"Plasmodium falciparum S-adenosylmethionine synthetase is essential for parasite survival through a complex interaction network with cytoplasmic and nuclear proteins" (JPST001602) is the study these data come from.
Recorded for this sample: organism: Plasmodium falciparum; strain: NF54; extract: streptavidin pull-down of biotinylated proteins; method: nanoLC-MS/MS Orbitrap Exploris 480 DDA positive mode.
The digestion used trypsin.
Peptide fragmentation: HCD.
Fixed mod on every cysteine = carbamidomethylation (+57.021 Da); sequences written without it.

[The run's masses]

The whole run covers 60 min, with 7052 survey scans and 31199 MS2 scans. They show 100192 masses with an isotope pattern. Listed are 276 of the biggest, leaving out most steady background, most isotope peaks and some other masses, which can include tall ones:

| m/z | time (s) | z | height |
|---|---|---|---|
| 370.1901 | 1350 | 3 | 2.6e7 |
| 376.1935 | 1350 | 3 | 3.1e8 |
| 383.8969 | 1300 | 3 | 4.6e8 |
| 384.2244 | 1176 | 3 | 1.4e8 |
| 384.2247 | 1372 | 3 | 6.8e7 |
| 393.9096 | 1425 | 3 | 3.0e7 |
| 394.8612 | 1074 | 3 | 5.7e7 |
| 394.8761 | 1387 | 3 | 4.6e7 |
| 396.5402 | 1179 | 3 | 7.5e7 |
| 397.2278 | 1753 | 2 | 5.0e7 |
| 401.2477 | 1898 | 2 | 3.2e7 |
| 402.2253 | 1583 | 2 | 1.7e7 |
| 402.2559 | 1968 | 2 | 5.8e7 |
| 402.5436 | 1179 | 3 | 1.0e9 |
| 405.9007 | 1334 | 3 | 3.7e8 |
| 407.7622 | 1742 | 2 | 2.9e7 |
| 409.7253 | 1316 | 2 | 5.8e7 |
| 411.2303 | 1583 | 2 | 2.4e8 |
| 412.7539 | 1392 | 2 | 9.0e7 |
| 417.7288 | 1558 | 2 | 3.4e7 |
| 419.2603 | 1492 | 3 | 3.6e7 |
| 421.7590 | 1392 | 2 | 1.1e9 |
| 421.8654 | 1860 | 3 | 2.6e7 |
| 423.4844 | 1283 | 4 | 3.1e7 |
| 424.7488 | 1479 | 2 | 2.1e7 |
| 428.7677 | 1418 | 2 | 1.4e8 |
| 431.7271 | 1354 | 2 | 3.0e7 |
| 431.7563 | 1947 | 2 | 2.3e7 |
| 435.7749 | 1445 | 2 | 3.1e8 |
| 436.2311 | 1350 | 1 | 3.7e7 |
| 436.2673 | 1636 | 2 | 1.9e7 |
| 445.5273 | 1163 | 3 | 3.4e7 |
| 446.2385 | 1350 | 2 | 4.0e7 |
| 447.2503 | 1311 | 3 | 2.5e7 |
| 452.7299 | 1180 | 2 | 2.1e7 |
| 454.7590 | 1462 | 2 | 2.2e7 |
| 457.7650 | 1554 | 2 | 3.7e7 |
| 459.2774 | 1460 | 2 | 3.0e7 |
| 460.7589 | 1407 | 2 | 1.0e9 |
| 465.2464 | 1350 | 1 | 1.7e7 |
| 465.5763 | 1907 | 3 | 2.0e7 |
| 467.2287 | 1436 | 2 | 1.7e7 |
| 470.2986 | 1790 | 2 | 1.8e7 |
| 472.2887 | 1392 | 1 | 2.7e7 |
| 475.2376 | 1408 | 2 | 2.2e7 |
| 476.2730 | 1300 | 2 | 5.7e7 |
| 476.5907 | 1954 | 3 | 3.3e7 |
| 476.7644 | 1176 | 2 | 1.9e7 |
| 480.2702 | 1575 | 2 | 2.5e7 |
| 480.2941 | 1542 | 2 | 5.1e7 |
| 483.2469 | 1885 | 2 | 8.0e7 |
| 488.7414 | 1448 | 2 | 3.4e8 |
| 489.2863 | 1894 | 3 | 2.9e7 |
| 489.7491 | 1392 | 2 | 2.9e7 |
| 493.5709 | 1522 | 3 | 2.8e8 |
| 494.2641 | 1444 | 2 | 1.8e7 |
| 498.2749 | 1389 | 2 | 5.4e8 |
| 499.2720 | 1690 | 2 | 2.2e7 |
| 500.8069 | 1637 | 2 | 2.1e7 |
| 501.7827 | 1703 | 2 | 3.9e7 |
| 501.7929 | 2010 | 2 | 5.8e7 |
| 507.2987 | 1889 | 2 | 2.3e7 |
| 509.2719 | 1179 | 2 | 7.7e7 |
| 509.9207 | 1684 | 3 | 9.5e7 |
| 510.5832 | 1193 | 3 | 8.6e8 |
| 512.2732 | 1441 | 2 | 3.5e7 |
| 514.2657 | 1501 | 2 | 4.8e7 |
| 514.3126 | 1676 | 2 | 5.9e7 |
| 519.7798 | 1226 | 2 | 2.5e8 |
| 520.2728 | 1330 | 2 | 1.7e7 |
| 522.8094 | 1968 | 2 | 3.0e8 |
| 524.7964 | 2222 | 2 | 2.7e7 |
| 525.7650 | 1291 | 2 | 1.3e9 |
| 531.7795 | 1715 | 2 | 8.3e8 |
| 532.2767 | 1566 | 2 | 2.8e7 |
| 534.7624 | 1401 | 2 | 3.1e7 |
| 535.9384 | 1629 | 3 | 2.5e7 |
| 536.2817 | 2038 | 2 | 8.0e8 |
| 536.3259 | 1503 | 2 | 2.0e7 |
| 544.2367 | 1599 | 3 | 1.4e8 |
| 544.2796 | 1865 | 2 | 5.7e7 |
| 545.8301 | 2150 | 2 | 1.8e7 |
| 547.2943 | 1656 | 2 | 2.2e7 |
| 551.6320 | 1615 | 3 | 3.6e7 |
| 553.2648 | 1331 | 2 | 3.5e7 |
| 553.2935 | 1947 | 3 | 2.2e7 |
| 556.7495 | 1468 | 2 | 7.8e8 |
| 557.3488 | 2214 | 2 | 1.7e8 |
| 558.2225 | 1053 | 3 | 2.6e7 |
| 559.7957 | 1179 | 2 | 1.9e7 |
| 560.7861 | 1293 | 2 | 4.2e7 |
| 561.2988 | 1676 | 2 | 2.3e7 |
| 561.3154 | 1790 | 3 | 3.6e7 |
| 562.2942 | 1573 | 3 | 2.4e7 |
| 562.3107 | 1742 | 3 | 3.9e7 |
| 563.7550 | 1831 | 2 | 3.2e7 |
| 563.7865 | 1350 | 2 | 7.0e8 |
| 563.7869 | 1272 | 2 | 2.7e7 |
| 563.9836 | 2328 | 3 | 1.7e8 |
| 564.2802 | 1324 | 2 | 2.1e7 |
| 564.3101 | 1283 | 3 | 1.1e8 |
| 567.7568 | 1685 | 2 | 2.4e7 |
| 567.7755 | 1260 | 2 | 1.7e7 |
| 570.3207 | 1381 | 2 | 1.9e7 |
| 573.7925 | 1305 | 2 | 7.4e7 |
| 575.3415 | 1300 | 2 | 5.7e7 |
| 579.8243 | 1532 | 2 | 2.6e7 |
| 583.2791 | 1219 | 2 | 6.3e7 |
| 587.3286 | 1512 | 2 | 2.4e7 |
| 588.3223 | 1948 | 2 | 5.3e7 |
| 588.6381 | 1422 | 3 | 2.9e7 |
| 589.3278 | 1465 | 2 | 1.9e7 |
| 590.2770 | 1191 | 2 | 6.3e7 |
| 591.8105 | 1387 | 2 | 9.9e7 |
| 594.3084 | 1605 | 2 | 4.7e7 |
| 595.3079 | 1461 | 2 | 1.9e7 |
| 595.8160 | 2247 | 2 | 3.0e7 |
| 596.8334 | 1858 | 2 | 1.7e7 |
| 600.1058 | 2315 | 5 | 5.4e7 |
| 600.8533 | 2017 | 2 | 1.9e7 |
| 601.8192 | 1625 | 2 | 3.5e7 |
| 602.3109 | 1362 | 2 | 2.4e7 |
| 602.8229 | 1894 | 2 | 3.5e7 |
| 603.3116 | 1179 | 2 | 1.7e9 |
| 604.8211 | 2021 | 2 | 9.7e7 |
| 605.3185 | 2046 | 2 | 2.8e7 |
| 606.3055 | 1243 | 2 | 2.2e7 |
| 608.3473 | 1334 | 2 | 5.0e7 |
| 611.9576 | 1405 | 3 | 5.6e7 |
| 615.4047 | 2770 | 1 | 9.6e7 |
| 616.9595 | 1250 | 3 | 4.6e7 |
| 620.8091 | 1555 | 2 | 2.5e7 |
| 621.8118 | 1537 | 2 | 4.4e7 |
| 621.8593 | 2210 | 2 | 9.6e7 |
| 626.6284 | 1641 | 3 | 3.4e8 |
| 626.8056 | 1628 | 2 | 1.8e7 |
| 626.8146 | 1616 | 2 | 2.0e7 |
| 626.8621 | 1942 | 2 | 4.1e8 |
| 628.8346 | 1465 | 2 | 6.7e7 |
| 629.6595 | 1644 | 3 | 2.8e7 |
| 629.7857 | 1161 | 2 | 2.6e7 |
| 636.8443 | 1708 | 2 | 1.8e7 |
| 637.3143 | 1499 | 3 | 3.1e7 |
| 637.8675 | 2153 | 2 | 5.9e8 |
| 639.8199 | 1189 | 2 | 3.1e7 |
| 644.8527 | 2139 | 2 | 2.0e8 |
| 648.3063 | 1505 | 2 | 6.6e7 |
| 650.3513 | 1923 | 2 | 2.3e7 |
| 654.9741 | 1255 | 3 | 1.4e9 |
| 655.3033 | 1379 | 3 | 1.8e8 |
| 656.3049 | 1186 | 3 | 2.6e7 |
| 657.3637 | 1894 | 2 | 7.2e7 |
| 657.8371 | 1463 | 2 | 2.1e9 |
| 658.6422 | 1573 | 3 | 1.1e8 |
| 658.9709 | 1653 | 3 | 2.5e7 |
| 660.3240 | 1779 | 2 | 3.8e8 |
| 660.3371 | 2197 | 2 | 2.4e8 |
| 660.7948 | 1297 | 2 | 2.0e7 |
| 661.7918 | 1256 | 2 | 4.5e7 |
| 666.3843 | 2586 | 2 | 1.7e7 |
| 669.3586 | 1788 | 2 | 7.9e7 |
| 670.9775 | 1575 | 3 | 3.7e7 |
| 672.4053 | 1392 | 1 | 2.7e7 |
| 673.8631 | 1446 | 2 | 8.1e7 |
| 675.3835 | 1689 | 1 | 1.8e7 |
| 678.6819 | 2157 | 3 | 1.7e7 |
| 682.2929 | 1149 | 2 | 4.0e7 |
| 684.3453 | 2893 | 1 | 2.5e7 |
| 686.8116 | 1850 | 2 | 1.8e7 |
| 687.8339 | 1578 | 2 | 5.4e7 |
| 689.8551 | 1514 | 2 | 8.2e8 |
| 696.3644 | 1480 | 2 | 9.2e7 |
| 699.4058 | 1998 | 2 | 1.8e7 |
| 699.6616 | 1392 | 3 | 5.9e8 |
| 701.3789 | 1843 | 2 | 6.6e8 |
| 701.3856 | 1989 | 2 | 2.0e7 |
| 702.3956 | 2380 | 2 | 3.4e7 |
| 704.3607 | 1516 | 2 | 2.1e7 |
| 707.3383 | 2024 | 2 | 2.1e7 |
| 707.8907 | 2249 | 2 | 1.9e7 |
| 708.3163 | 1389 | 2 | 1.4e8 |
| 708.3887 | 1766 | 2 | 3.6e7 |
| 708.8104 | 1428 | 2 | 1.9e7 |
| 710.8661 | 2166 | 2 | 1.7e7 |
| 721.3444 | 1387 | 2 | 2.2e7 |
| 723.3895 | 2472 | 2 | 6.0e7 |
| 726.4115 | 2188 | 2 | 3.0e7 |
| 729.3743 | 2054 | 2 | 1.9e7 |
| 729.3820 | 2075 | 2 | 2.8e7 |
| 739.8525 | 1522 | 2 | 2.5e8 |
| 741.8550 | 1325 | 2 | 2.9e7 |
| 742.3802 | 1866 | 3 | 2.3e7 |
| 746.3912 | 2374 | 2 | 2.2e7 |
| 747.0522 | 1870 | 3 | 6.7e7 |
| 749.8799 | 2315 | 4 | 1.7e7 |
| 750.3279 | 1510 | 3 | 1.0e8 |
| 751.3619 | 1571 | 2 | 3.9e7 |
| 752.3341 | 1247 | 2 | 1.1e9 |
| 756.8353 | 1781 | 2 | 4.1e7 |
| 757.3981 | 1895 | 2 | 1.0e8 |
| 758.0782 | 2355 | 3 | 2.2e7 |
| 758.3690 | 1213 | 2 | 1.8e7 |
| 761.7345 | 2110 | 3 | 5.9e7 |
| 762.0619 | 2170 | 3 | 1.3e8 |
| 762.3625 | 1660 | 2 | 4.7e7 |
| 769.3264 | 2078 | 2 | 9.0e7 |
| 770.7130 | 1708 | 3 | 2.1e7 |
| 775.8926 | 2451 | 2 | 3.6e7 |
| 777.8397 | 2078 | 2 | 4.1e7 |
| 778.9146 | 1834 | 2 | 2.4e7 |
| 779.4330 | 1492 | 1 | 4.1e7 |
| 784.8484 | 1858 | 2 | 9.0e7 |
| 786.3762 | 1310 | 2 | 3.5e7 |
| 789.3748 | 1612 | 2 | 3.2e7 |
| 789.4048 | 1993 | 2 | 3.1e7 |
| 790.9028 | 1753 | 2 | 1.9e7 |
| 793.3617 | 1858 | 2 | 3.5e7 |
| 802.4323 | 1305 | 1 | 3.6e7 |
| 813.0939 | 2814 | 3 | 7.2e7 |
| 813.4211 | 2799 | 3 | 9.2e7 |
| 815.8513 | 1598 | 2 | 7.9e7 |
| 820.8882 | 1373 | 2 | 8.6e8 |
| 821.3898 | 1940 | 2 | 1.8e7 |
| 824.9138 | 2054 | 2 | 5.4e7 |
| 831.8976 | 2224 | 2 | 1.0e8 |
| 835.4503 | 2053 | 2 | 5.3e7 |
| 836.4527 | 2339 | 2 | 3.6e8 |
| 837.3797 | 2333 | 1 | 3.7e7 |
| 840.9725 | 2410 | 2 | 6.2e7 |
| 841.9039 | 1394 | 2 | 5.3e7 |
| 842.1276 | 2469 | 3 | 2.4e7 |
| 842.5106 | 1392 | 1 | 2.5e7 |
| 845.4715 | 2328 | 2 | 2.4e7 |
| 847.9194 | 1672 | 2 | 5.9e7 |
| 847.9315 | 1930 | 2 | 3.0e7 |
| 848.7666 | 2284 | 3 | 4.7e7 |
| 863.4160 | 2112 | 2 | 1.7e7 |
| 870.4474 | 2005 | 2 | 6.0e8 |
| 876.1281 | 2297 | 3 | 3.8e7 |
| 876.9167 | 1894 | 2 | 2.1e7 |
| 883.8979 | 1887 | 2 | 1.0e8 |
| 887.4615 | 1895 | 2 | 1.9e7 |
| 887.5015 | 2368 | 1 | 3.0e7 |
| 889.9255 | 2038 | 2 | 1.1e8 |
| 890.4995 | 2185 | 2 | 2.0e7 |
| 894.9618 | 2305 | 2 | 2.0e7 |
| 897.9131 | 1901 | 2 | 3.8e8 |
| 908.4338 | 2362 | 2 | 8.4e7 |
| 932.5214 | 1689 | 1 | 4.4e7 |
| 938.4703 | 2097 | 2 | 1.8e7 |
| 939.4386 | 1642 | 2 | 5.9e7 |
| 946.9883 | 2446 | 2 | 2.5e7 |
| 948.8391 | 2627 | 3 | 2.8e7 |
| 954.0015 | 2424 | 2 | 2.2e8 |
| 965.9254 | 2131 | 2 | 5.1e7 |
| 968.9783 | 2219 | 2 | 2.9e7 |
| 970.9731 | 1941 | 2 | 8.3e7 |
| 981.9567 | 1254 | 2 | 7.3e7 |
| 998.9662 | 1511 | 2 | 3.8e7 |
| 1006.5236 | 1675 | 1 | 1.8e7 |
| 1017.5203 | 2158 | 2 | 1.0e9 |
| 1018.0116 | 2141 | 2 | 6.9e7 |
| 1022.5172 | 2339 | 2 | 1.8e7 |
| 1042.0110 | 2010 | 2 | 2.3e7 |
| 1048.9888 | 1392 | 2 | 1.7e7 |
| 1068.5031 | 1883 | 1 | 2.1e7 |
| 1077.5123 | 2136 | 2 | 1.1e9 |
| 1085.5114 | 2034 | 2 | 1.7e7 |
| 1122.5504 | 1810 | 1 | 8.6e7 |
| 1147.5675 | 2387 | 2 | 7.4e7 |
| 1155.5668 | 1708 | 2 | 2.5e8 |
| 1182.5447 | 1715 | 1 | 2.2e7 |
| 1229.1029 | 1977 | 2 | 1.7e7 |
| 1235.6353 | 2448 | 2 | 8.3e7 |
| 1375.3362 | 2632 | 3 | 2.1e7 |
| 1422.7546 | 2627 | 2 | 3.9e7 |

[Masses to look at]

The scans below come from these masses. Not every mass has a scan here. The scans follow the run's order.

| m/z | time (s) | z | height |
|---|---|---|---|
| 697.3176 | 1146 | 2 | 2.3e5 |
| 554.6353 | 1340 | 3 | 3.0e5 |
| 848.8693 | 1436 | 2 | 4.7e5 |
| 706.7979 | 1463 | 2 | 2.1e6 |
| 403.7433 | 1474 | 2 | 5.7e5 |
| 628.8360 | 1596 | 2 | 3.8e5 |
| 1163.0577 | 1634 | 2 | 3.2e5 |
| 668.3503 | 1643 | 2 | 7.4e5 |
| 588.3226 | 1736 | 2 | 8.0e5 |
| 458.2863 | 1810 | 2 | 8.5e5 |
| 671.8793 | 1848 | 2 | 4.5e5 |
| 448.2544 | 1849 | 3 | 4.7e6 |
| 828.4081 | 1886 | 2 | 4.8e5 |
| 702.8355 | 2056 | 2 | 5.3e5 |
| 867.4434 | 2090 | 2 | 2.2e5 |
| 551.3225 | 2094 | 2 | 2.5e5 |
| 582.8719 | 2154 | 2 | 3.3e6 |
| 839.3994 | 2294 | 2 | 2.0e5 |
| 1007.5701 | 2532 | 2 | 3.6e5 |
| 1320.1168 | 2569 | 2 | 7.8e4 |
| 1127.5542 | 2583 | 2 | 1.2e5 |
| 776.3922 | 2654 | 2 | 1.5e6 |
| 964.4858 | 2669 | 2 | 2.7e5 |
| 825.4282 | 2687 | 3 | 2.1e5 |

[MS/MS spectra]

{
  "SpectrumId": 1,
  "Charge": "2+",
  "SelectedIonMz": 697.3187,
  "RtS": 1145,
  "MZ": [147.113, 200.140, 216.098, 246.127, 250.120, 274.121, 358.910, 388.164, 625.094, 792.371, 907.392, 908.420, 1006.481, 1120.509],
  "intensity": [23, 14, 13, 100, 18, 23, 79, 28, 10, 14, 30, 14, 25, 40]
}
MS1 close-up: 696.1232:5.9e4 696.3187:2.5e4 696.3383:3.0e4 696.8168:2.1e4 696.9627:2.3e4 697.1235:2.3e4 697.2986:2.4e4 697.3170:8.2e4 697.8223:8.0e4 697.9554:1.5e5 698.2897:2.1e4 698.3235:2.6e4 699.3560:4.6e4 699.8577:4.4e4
Candidate: CLNVDDNTTVDK
Posterior probability: 90%
Peaks accounted for: 147.113 is y1 +K, 792.371 is y7, 907.392 is y8 +D, 1120.509 is y10 +NV, 274.121 is b2 +CL, 388.164 is b3 +N, 246.127 is a2, 216.098 is int. NT

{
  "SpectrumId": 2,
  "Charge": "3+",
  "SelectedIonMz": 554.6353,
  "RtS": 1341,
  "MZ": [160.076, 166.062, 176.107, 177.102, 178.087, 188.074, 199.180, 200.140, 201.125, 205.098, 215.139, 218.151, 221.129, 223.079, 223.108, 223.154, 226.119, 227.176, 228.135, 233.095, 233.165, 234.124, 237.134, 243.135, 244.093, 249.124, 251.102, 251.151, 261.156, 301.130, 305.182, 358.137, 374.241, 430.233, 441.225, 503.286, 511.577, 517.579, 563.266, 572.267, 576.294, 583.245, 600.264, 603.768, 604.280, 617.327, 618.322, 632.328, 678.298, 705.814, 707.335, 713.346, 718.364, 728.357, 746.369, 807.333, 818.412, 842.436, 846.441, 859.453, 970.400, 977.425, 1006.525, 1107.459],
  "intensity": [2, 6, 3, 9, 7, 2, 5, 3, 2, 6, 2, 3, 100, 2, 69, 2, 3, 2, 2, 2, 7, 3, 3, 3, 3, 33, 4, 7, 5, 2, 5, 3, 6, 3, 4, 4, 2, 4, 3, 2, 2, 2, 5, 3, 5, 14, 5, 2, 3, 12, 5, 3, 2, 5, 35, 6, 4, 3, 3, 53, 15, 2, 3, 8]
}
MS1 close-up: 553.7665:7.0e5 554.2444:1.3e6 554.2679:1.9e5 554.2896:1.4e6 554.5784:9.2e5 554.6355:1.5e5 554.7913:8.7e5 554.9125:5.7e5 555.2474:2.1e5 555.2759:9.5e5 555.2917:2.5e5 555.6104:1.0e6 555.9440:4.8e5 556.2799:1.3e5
Candidate: KIILNEGYNNEINK
Posterior probability: 20%
Alternatives: FLLENEVNINLTNK isolated at M+1 (confidence 15%)
Peaks accounted for (best match): 261.156 is y2 +NK, 374.241 is y3 +I, 503.286 is y4 +E, 617.327 is y5 +N, 243.135 is y4-18^2, 713.346 is y6-18

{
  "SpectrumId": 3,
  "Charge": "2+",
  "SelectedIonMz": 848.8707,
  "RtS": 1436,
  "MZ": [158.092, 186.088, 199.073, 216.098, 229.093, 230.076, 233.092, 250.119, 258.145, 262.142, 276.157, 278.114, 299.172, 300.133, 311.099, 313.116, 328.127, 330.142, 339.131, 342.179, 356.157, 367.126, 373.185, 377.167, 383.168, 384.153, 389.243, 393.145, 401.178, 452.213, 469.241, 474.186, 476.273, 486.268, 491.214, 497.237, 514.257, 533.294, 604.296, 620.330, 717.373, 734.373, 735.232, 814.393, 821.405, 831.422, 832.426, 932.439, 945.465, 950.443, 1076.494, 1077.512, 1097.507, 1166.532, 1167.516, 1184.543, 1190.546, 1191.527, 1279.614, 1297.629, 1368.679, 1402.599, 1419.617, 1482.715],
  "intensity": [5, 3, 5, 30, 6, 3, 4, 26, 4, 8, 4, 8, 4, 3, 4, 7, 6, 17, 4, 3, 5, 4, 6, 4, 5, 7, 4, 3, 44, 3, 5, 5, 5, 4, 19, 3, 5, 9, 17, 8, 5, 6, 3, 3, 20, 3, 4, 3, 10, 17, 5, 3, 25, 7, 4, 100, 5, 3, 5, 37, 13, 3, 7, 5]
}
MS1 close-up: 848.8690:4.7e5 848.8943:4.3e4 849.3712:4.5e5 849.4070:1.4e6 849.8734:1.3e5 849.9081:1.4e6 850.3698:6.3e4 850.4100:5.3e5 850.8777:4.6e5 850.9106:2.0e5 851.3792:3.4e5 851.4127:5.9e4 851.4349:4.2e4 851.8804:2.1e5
Candidate: NYDNNMNNIINDDK
Posterior probability: 99%
Peaks accounted for: 262.142 is y2 +DK, 377.167 is y3 +D, 491.214 is y4 +N, 604.296 is y5 +I, 717.373 is y6 +I, 831.422 is y7 +N, 945.465 is y8 +N, 1076.494 is y9 +M, 1190.546 is y10 +N, 1419.617 is y12 +DN, 278.114 is b2 +NY, 393.145 is b3 +D, 474.186 is y4-17, 814.393 is y7-17, 1402.599 is y12-17, 735.232 is b6-17, 250.119 is a2, 342.179 is int. NNI
Apparently also in the isolation window: TNNAISFESNSGSLEK (2+, m/z 849.41): 216.098 is b2, 276.157 is y2, 330.142 is b3, 389.243 is y3, 401.178 is b4, 476.273 is y4, 533.294 is y5, 620.330 is y6, 734.373 is y7, 821.405 is y8, 950.443 is y9, 1097.507 is y10, 1184.543 is y11, 1297.629 is y12, 1482.715 is y14

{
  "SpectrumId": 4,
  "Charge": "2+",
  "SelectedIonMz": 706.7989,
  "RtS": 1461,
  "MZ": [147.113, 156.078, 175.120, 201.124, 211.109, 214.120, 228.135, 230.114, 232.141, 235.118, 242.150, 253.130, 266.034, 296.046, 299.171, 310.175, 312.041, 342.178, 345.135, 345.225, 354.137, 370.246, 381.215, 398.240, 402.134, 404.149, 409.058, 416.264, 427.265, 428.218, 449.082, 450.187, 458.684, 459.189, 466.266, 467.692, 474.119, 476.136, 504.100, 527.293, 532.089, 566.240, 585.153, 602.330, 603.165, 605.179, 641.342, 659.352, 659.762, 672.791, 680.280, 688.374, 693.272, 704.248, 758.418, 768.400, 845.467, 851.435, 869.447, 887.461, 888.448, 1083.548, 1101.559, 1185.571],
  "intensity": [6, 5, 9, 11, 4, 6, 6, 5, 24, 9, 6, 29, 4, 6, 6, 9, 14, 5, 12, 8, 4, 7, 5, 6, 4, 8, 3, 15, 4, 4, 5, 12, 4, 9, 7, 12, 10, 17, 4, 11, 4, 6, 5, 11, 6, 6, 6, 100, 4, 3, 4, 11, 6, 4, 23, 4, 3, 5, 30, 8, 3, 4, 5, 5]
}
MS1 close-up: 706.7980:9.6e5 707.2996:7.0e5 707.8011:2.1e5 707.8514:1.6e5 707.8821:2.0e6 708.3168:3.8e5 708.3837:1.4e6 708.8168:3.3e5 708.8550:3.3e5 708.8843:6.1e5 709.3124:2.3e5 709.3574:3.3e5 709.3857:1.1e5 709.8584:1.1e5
Candidate: none found

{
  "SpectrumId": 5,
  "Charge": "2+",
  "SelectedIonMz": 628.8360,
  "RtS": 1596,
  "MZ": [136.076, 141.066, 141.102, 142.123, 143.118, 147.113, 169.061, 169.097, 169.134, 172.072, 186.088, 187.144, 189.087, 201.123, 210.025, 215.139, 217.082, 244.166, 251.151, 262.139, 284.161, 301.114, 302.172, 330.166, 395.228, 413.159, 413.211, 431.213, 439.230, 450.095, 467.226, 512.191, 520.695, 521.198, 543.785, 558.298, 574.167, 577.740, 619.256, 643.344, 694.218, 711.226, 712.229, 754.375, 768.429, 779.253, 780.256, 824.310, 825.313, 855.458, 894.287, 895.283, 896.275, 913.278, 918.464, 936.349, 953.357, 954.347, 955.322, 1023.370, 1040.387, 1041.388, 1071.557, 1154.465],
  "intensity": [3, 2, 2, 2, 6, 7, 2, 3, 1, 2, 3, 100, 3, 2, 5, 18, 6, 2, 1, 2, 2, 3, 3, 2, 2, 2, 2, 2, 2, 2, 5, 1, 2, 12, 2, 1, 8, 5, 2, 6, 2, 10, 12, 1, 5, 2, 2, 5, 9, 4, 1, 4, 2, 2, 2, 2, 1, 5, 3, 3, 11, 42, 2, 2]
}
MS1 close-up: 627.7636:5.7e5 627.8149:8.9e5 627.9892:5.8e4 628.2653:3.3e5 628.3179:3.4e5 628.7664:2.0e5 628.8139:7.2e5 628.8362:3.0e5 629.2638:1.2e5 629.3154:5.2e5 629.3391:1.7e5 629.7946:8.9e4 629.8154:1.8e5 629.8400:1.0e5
Candidate: GLPAFQPGENVK
Posterior probability: 90%
Peaks accounted for: 147.113 is y1 +K, 643.344 is y6, 918.464 is y8 +FQ, 543.785 is y10^2 +PA, 754.375 is y7-17, 143.118 is a2
Apparently also in the isolation window: ANDTSPLYFTK (2+, m/z 628.81): 186.088 is b2, 301.114 is b3, 395.228 is y3, 768.429 is y6, 855.458 is y7

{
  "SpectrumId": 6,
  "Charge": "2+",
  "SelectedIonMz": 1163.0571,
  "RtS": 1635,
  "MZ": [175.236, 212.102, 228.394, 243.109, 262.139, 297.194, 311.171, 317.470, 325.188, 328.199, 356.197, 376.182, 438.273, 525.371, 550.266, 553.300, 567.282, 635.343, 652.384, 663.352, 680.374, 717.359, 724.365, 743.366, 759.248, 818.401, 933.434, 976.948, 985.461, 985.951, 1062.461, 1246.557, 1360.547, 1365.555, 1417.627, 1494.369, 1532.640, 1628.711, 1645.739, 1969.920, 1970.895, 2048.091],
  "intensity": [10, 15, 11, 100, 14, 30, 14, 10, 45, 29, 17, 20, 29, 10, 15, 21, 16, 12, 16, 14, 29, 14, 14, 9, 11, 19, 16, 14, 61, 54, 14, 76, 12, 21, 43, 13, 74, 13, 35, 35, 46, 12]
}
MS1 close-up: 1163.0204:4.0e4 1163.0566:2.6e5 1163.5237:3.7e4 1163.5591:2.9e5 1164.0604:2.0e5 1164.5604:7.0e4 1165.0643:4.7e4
Candidate: AGNLPGGIIN(+0.98)GNPSEDTNNLNDK
Posterior probability: 98%
Peaks accounted for: 262.139 is y2 +DK, 376.182 is y3 +N, 717.359 is y6 +NNL, 818.401 is y7 +T, 933.434 is y8 +D, 1062.461 is y9 +E, 1246.557 is y11 +PS, 1417.627 is y13 +GN, 1532.640 is y14 +N(+0.98), 1645.739 is y15 +I, 1969.920 is y19, 985.461 is y19^2, 243.109 is b3 +AGN, 356.197 is b4 +L, 567.282 is b7 +PGG, 680.374 is b8 +I, 1628.711 is y15-17, 976.948 is y19-17^2, 550.266 is b7-17, 663.352 is b8-17, 328.199 is a4, 652.384 is a8, 212.102 is int. NP, 325.188 is int. NLP, 438.273 is int. PGGII, 553.300 is int. PGGIIN(+0.98)

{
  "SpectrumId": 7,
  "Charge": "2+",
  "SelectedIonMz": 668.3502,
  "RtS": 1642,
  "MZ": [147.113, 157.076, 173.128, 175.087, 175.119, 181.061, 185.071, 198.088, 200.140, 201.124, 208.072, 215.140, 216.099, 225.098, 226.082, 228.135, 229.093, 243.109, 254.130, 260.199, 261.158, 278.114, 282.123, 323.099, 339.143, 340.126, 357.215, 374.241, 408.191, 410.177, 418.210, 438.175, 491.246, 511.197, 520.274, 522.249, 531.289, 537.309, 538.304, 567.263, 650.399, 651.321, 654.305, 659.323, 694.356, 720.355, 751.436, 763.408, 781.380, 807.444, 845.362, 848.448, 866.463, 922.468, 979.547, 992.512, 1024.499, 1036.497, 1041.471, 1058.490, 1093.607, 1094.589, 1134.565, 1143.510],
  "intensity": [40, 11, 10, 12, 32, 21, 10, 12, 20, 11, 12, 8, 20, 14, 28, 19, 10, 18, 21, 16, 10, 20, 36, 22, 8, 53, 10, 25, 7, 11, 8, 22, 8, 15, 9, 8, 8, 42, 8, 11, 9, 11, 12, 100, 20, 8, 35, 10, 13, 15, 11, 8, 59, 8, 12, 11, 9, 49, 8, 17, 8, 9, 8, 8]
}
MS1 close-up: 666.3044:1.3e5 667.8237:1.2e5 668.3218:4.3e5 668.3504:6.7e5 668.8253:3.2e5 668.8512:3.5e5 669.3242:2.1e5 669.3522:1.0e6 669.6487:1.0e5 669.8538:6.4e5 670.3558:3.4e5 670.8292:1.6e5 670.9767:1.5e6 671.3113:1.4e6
Candidate: QNNLDTIYNIK
Posterior probability: 99%
Peaks accounted for: 147.113 is y1 +K, 260.199 is y2 +I, 374.241 is y3 +N, 537.309 is y4 +Y, 751.436 is y6 +TI, 866.463 is y7 +D, 979.547 is y8 +L, 1093.607 is y9 +N, 243.109 is b2 +QN, 357.215 is y3-17, 520.274 is y4-17, 848.448 is y7-18, 225.098 is b2-18, 226.082 is b2-17, 339.143 is b3-18, 340.126 is b3-17, 781.380 is b7-18, 1058.490 is b9-18

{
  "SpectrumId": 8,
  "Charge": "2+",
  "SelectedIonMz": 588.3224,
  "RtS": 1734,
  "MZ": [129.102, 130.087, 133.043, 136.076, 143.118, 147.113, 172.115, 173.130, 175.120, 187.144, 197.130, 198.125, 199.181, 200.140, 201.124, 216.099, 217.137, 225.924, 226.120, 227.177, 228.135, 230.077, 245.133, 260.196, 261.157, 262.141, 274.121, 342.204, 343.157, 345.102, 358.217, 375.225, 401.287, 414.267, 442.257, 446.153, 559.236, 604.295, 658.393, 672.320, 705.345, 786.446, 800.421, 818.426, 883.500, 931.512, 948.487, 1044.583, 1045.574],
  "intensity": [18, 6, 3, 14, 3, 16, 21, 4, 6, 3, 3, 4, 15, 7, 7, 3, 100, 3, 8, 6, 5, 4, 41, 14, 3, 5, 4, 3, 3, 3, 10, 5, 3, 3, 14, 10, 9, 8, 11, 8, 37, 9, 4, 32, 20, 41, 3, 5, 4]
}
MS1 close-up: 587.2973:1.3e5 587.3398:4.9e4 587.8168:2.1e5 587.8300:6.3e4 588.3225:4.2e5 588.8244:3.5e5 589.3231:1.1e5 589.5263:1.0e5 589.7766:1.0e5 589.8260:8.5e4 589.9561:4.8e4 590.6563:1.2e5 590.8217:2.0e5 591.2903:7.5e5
Candidate: MIIITNDDIK
Posterior probability: 99%
Peaks accounted for: 147.113 is y1 +K, 260.196 is y2 +I, 375.225 is y3 +D, 604.295 is y5 +ND, 705.345 is y6 +T, 818.426 is y7 +I, 931.512 is y8 +I, 245.133 is b2 +MI, 358.217 is b3 +I, 129.102 is y1-18, 130.087 is y1-17, 800.421 is y7-18, 217.137 is a2, 199.181 is int. II-28, 216.099 is int. TN, 227.177 is int. II, 230.077 is int. ND, 446.153 is int. TNDD

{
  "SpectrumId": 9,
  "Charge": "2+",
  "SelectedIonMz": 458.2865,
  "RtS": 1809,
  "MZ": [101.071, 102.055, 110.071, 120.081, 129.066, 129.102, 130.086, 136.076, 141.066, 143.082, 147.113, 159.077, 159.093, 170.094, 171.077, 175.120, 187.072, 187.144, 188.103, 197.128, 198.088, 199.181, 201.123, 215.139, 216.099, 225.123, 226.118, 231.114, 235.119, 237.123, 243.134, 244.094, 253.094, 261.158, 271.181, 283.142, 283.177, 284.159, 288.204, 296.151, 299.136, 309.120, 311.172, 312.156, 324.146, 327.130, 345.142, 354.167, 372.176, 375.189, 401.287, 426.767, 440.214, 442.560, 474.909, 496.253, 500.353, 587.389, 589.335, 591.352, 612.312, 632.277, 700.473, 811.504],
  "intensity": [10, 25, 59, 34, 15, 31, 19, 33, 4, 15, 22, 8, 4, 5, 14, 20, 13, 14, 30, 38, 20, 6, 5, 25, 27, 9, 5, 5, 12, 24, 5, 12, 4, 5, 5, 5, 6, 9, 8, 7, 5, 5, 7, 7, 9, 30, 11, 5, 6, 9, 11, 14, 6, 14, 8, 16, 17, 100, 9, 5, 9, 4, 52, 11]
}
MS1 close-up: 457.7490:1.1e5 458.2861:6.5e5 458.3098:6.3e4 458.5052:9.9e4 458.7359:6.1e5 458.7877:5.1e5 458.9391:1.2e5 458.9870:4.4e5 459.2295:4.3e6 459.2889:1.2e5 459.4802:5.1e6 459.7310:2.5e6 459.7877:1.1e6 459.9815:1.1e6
Candidate: NTISVLLR
Posterior probability: 99%
Peaks accounted for: 175.120 is y1 +R, 288.204 is y2 +L, 401.287 is y3 +L, 500.353 is y4 +V, 587.389 is y5 +S, 700.473 is y6 +I, 216.099 is b2 +NT, 271.181 is y2-17, 198.088 is b2-18, 311.172 is b3-18, 312.156 is b3-17, 188.103 is a2

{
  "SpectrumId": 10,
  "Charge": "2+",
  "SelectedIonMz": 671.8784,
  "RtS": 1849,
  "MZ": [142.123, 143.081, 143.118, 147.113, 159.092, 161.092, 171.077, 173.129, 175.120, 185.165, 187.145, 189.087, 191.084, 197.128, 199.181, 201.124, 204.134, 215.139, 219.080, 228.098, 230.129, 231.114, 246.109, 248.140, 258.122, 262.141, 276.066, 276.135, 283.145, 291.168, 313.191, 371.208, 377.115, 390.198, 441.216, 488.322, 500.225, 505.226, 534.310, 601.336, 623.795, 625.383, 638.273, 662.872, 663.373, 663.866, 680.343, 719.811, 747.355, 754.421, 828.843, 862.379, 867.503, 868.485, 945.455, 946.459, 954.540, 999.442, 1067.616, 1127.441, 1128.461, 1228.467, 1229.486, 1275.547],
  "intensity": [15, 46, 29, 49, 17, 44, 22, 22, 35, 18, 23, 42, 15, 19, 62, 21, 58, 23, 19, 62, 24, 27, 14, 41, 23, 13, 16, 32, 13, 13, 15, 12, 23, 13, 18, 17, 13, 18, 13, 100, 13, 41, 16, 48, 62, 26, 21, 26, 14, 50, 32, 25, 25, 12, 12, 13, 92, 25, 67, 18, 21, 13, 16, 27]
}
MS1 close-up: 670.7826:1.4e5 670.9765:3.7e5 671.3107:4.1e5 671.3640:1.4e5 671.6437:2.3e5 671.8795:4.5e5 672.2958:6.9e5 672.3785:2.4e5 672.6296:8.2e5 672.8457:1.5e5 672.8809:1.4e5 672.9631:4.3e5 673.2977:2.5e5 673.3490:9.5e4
Candidate: QFLSLEHVTIR
Posterior probability: 99%
Peaks accounted for: 175.120 is y1 +R, 488.322 is y4 +VTI, 625.383 is y5 +H, 313.191 is y5^2, 754.421 is y6 +E, 867.503 is y7 +L, 954.540 is y8 +S, 1067.616 is y9 +L, 534.310 is y9^2, 276.135 is b2 +QF, 258.122 is b2-18, 371.208 is b3-18, 248.140 is a2, 662.872 is p-18^2, 663.373 is p-17^2
Apparently also in the isolation window: STGISMYFEHDLEDGEGK (3+, m/z 672.30): 147.113 is y1, 189.087 is b2, 204.134 is y2, 246.109 is b3, 390.198 is y4, 505.226 is y5, 747.355 is y7, 862.379 is y8, 999.442 is y9, 1275.547 is y11

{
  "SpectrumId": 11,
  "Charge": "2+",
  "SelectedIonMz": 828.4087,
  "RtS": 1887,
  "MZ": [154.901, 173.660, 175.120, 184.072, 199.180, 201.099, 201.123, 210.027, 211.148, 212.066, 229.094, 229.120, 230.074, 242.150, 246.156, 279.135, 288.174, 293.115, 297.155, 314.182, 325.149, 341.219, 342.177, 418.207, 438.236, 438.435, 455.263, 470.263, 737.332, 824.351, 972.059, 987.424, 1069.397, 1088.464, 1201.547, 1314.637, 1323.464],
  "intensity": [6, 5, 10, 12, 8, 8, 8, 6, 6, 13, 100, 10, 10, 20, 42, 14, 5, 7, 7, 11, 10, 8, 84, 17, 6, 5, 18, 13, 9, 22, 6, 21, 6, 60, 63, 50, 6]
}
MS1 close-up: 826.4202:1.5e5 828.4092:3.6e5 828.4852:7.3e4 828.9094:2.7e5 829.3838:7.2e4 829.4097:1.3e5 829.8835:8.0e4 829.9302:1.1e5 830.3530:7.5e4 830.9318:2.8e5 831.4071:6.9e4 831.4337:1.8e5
Candidate: NNIIITYSGFDGDAR
Posterior probability: 99%
Peaks accounted for: 175.120 is y1 +R, 246.156 is y2 +A, 418.207 is y4 +GD, 737.332 is y7 +GFD, 824.351 is y8 +S, 987.424 is y9 +Y, 1088.464 is y10 +T, 1201.547 is y11 +I, 1314.637 is y12 +I, 229.094 is b2 +NN, 342.177 is b3 +I, 455.263 is b4 +I, 212.066 is b2-17, 325.149 is b3-17, 438.236 is b4-17, 201.099 is a2, 314.182 is a3, 341.219 is int. NII

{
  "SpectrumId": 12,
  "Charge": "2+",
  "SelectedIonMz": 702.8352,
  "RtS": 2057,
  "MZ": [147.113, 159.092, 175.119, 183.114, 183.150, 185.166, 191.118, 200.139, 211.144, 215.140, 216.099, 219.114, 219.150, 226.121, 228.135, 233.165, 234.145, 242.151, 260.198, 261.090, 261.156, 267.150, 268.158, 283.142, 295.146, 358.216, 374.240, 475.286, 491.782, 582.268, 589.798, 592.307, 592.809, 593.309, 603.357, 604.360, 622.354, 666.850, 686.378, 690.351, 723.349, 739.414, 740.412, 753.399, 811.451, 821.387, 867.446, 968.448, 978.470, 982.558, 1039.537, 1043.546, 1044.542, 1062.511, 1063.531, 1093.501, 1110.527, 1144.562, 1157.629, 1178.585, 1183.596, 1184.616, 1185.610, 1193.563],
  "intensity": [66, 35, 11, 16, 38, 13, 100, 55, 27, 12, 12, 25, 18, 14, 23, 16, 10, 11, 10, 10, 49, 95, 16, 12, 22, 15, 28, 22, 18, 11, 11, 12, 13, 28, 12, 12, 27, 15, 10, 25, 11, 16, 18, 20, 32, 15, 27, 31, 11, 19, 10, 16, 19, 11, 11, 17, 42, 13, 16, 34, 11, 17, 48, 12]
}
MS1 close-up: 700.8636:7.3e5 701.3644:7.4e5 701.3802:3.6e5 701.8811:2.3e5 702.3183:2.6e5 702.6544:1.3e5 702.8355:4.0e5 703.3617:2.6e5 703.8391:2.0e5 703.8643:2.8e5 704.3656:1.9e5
Candidate: FFNENMFTLNK
Posterior probability: 99%
Peaks accounted for: 147.113 is y1 +K, 261.156 is y2 +N, 374.240 is y3 +L, 475.286 is y4 +T, 622.354 is y5 +F, 753.399 is y6 +M, 867.446 is y7 +N, 1110.527 is y9 +NE, 295.146 is b2 +FF, 978.470 is y8-18, 1093.501 is y9-17, 267.150 is a2

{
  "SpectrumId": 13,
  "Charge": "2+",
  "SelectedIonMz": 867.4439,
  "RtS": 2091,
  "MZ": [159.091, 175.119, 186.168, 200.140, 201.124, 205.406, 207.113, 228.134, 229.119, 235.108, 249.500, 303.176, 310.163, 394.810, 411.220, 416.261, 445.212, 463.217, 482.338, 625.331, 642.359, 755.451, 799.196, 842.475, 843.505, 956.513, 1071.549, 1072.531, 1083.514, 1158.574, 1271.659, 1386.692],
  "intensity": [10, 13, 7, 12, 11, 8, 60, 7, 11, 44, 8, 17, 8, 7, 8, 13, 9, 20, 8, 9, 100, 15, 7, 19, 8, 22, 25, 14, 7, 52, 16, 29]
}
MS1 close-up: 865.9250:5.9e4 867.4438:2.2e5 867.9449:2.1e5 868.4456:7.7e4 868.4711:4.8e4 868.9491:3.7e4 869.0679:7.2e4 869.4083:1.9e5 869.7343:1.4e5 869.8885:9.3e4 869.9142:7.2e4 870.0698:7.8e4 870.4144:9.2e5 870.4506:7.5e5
Candidate: SFIDLSDNSIPEIQR
Posterior probability: 99%
Peaks accounted for: 175.119 is y1 +R, 303.176 is y2 +Q, 416.261 is y3 +I, 642.359 is y5 +PE, 755.451 is y6 +I, 842.475 is y7 +S, 956.513 is y8 +N, 1071.549 is y9 +D, 1158.574 is y10 +S, 1271.659 is y11 +L, 1386.692 is y12 +D, 235.108 is b2 +SF, 463.217 is b4 +ID, 625.331 is y5-17, 445.212 is b4-18, 207.113 is a2, 201.124 is int. LS, 229.119 is int. ID

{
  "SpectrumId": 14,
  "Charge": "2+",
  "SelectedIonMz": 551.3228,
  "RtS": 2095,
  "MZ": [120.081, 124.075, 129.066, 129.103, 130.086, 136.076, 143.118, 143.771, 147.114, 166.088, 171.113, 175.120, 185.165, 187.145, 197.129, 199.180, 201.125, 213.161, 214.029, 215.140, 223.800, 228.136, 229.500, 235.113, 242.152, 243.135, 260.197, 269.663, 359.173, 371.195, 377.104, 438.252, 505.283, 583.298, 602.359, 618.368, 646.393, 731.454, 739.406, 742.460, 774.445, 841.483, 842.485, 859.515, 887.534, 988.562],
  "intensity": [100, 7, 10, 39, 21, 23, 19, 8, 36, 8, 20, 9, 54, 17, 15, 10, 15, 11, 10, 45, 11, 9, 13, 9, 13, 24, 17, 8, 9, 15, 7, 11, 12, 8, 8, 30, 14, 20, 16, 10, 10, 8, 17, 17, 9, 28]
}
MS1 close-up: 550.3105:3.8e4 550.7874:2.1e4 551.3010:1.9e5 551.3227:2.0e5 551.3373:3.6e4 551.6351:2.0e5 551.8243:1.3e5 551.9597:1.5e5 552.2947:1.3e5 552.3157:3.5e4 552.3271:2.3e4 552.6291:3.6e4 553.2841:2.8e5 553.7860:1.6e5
Candidate: IEQILNMLK
Posterior probability: 99%
Peaks accounted for: 147.114 is y1 +K, 260.197 is y2 +L, 505.283 is y4 +NM, 618.368 is y5 +L, 731.454 is y6 +I, 859.515 is y7 +Q, 988.562 is y8 +E, 243.135 is b2 +IE, 371.195 is b3 +Q, 129.103 is y1-18, 130.086 is y1-17, 842.485 is y7-17, 215.140 is a2

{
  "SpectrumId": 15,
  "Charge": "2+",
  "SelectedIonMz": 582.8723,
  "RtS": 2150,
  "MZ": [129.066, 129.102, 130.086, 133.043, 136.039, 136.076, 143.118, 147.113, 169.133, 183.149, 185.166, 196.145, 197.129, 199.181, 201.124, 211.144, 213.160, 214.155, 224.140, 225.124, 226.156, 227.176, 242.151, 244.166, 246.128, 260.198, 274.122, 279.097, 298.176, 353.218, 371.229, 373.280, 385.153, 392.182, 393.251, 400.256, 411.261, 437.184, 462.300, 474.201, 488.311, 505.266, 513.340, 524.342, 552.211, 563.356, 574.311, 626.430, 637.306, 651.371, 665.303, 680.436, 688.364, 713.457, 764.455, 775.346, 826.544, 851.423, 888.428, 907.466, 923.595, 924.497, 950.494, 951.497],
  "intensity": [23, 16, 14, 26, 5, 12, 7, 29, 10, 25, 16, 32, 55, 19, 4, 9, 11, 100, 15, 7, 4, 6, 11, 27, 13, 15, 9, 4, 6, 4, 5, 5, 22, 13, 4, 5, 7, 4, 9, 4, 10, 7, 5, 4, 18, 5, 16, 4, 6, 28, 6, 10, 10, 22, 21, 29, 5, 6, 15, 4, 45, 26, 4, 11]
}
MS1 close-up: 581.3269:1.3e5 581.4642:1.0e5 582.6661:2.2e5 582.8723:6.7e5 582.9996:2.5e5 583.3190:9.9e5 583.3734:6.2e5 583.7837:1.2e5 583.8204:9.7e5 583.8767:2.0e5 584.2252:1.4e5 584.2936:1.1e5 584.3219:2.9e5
Candidate: QIPISIIGVPK
Posterior probability: 99%
Peaks accounted for: 147.113 is y1 +K, 244.166 is y2 +P, 400.256 is y4 +GV, 513.340 is y5 +I, 626.430 is y6 +I, 713.457 is y7 +S, 826.544 is y8 +I, 923.595 is y9 +P, 462.300 is y9^2, 242.151 is b2 +QI, 129.102 is y1-18, 130.086 is y1-17, 226.156 is y2-18, 224.140 is b2-18, 225.124 is b2-17, 214.155 is a2, 298.176 is int. PIS, 371.229 is int. SIIG, 411.261 is int. IPIS, 524.342 is int. PISII
Apparently also in the isolation window: QICLYDIIK (2+, m/z 583.32): 260.198 is y2, 373.280 is y3, 488.311 is y4, 651.371 is y5, 764.455 is y6

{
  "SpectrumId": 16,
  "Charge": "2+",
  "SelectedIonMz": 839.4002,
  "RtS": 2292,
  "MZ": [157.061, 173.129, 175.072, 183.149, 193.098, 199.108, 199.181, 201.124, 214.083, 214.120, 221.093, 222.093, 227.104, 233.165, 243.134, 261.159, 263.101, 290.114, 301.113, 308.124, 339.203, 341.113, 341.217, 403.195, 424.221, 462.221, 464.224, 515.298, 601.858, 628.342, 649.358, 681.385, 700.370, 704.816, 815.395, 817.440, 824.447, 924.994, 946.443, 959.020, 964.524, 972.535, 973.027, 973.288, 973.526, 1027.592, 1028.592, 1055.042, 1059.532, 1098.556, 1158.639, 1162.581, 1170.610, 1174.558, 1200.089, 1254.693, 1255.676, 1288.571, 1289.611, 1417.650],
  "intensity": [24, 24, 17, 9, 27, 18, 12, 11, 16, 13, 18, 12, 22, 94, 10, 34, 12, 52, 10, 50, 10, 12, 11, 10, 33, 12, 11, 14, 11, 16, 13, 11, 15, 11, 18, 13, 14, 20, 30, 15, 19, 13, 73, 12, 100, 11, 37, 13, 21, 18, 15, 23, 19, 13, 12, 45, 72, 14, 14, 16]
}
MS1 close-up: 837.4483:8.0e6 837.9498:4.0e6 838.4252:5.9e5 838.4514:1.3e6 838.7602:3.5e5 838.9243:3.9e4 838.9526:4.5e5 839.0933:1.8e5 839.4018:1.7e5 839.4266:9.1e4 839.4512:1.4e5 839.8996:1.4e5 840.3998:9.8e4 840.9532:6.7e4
Candidate: FLENDIMDYINYK
Posterior probability: 99%
Peaks accounted for: 424.221 is y3 +NYK, 700.370 is y5 +YI, 815.395 is y6 +D, 946.443 is y7 +M, 1059.532 is y8 +I, 1174.558 is y9 +D, 1288.571 is y10 +N, 1417.650 is y11 +E, 261.159 is b2 +FL, 233.165 is a2

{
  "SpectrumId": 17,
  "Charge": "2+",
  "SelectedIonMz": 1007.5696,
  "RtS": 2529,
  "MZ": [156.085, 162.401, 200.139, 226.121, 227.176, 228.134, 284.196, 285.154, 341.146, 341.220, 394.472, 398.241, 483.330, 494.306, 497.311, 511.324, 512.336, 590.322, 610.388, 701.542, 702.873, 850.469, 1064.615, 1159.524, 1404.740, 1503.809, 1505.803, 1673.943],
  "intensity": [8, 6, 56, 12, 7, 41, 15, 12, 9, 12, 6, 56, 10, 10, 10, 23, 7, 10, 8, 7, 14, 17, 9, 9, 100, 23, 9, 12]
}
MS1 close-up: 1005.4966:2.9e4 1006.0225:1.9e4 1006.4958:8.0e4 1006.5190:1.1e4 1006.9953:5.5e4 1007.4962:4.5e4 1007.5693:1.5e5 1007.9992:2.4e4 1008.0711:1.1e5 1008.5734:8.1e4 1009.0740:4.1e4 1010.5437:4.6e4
Candidate: NIIGIVPQDTILFNESIK
Posterior probability: 90%
Peaks accounted for: 590.322 is y5, 850.469 is y7 +LF, 1064.615 is y9 +TI, 1404.740 is y12 +PQD, 702.873 is y12^2, 1503.809 is y13 +V, 228.134 is b2 +NI, 341.220 is b3 +I, 398.241 is b4 +G, 511.324 is b5 +I, 610.388 is b6 +V, 494.306 is b5-17, 200.139 is a2, 483.330 is a5, 226.121 is int. PQ, 227.176 is int. II, 284.196 is int. IIG, 341.146 is int. PQD

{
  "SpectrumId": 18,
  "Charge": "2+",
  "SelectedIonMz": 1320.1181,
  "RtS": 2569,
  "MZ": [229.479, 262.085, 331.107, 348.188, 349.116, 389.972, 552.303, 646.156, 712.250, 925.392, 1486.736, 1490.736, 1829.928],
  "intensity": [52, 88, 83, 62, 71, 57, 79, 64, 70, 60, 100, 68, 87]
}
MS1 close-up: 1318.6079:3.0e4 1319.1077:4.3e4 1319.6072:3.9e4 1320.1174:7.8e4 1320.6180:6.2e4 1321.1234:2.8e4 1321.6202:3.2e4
Candidate: NM(+15.99)SFSDINDLSESIQNYLYLEK
Posterior probability: 60%
Peaks accounted for: 552.303 is y4, 1486.736 is y12, 262.085 is b2 +NM(+15.99), 349.116 is b3 +S, 331.107 is b3-18

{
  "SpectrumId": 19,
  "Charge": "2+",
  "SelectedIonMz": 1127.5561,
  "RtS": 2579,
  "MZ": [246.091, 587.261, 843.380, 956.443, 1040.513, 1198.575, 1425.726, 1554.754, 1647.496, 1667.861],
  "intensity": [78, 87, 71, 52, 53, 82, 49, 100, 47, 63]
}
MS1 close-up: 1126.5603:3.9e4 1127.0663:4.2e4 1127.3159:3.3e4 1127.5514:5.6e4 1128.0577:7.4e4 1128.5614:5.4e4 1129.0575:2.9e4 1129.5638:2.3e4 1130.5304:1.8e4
Candidate: NMNNLIENIELLSSTEYEK
Posterior probability: 90%
Peaks accounted for: 843.380 is y7, 956.443 is y8 +L, 1198.575 is y10 +EL, 1425.726 is y12 +NI, 1554.754 is y13 +E, 1667.861 is y14 +I, 246.091 is b2 +NM, 587.261 is b5 +NNL

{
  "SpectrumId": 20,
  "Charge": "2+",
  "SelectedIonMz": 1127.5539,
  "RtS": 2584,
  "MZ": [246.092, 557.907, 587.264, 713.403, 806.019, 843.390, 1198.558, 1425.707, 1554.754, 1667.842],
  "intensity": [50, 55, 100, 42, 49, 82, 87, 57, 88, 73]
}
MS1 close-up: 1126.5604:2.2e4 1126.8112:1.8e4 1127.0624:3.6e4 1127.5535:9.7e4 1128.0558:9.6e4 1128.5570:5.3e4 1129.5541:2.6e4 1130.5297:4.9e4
The same precursor as scan 19 and at about the same time. Recurring here: that scan's b2, b5, y7, y12, y13 and y14.
Candidate: NMNNLIENIELLSSTEYEK
Posterior probability: 90%
Peaks accounted for: 843.390 is y7, 1425.707 is y12, 1554.754 is y13 +E, 1667.842 is y14 +I, 246.092 is b2 +NM, 587.264 is b5 +NNL

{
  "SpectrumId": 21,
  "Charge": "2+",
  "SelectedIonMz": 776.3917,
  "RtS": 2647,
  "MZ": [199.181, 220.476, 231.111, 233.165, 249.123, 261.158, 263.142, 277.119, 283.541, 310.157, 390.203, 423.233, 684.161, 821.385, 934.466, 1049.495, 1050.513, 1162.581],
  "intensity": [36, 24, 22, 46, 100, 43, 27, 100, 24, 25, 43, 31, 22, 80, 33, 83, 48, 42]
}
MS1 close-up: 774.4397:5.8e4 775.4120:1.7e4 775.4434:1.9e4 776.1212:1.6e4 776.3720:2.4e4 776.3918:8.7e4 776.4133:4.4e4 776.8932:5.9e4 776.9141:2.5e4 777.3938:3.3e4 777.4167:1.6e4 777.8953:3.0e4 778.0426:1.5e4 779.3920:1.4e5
Candidate: EFLIDILNDMSNK
Posterior probability: 99%
Peaks accounted for: 261.158 is y2 +NK, 821.385 is y7, 934.466 is y8 +I, 1049.495 is y9 +D, 1162.581 is y10 +I, 277.119 is b2 +EF, 390.203 is b3 +L, 249.123 is a2

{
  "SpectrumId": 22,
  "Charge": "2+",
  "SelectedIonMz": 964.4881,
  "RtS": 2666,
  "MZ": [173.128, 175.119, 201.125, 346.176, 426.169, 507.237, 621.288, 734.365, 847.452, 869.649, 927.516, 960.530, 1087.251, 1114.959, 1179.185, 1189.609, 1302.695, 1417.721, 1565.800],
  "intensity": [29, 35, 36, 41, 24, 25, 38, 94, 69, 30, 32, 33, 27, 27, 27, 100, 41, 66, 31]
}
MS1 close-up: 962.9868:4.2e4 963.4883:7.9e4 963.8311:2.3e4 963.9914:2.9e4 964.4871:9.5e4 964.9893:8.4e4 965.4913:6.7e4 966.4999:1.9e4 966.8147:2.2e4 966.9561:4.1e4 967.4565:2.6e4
Candidate: LSYFDLNDLILNNMSR
Posterior probability: 99%
Peaks accounted for: 175.119 is y1 +R, 507.237 is y4 +NMS, 621.288 is y5 +N, 734.365 is y6 +L, 847.452 is y7 +I, 960.530 is y8 +L, 1189.609 is y10 +ND, 1302.695 is y11 +L, 1417.721 is y12 +D, 201.125 is b2 +LS, 346.176 is b3-18, 173.128 is a2, 426.169 is int. YFD

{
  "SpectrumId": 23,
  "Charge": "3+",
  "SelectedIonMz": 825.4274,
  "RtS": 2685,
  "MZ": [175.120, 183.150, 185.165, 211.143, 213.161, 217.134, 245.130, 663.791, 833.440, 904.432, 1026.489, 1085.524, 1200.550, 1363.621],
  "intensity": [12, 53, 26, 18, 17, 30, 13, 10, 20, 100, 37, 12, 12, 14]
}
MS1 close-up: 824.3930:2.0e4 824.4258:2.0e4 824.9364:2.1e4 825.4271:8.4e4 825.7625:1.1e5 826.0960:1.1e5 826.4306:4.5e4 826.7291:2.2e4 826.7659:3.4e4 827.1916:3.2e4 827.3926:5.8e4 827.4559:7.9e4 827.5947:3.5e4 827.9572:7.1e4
Candidate: IVPLPFPSLFYDHDSSLELER
Posterior probability: 90%
Peaks accounted for: 175.120 is y1 +R, 833.440 is y7, 1085.524 is y9 +HD, 1200.550 is y10 +D, 1363.621 is y11 +Y, 904.432 is y15^2, 1026.489 is y17^2 +PF, 213.161 is b2 +IV, 185.165 is a2, 183.150 is int. PL-28, 211.143 is int. PL, 217.134 is int. PF-28, 245.130 is int. PF

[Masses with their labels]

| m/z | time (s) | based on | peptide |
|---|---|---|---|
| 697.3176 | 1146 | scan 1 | CLNVDDNTTVDK |
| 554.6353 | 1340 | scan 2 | KIILNEGYNNEINK (only a guess) |
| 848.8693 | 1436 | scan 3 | NYDNNMNNIINDDK |
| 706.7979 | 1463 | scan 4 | unassigned |
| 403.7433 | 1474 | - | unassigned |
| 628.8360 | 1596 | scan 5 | GLPAFQPGENVK |
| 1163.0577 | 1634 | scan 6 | AGNLPGGIIN(+0.98)GNPSEDTNNLNDK |
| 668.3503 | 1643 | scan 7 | QNNLDTIYNIK |
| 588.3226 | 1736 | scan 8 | MIIITNDDIK |
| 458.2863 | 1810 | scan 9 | NTISVLLR |
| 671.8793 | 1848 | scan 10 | QFLSLEHVTIR |
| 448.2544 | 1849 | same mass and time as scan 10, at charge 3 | QFLSLEHVTIR |
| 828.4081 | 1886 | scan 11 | NNIIITYSGFDGDAR |
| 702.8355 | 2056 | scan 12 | FFNENMFTLNK |
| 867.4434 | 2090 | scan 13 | SFIDLSDNSIPEIQR |
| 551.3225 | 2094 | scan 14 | IEQILNMLK |
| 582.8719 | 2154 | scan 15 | QIPISIIGVPK |
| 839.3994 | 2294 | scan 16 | FLENDIMDYINYK |
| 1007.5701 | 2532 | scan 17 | NIIGIVPQDTILFNESIK |
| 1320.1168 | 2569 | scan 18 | NM(+15.99)SFSDINDLSESIQNYLYLEK (uncertain) |
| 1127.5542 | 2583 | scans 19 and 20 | NMNNLIENIELLSSTEYEK |
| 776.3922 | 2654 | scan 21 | EFLIDILNDMSNK |
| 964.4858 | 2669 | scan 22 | LSYFDLNDLILNNMSR |
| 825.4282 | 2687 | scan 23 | IVPLPFPSLFYDHDSSLELER |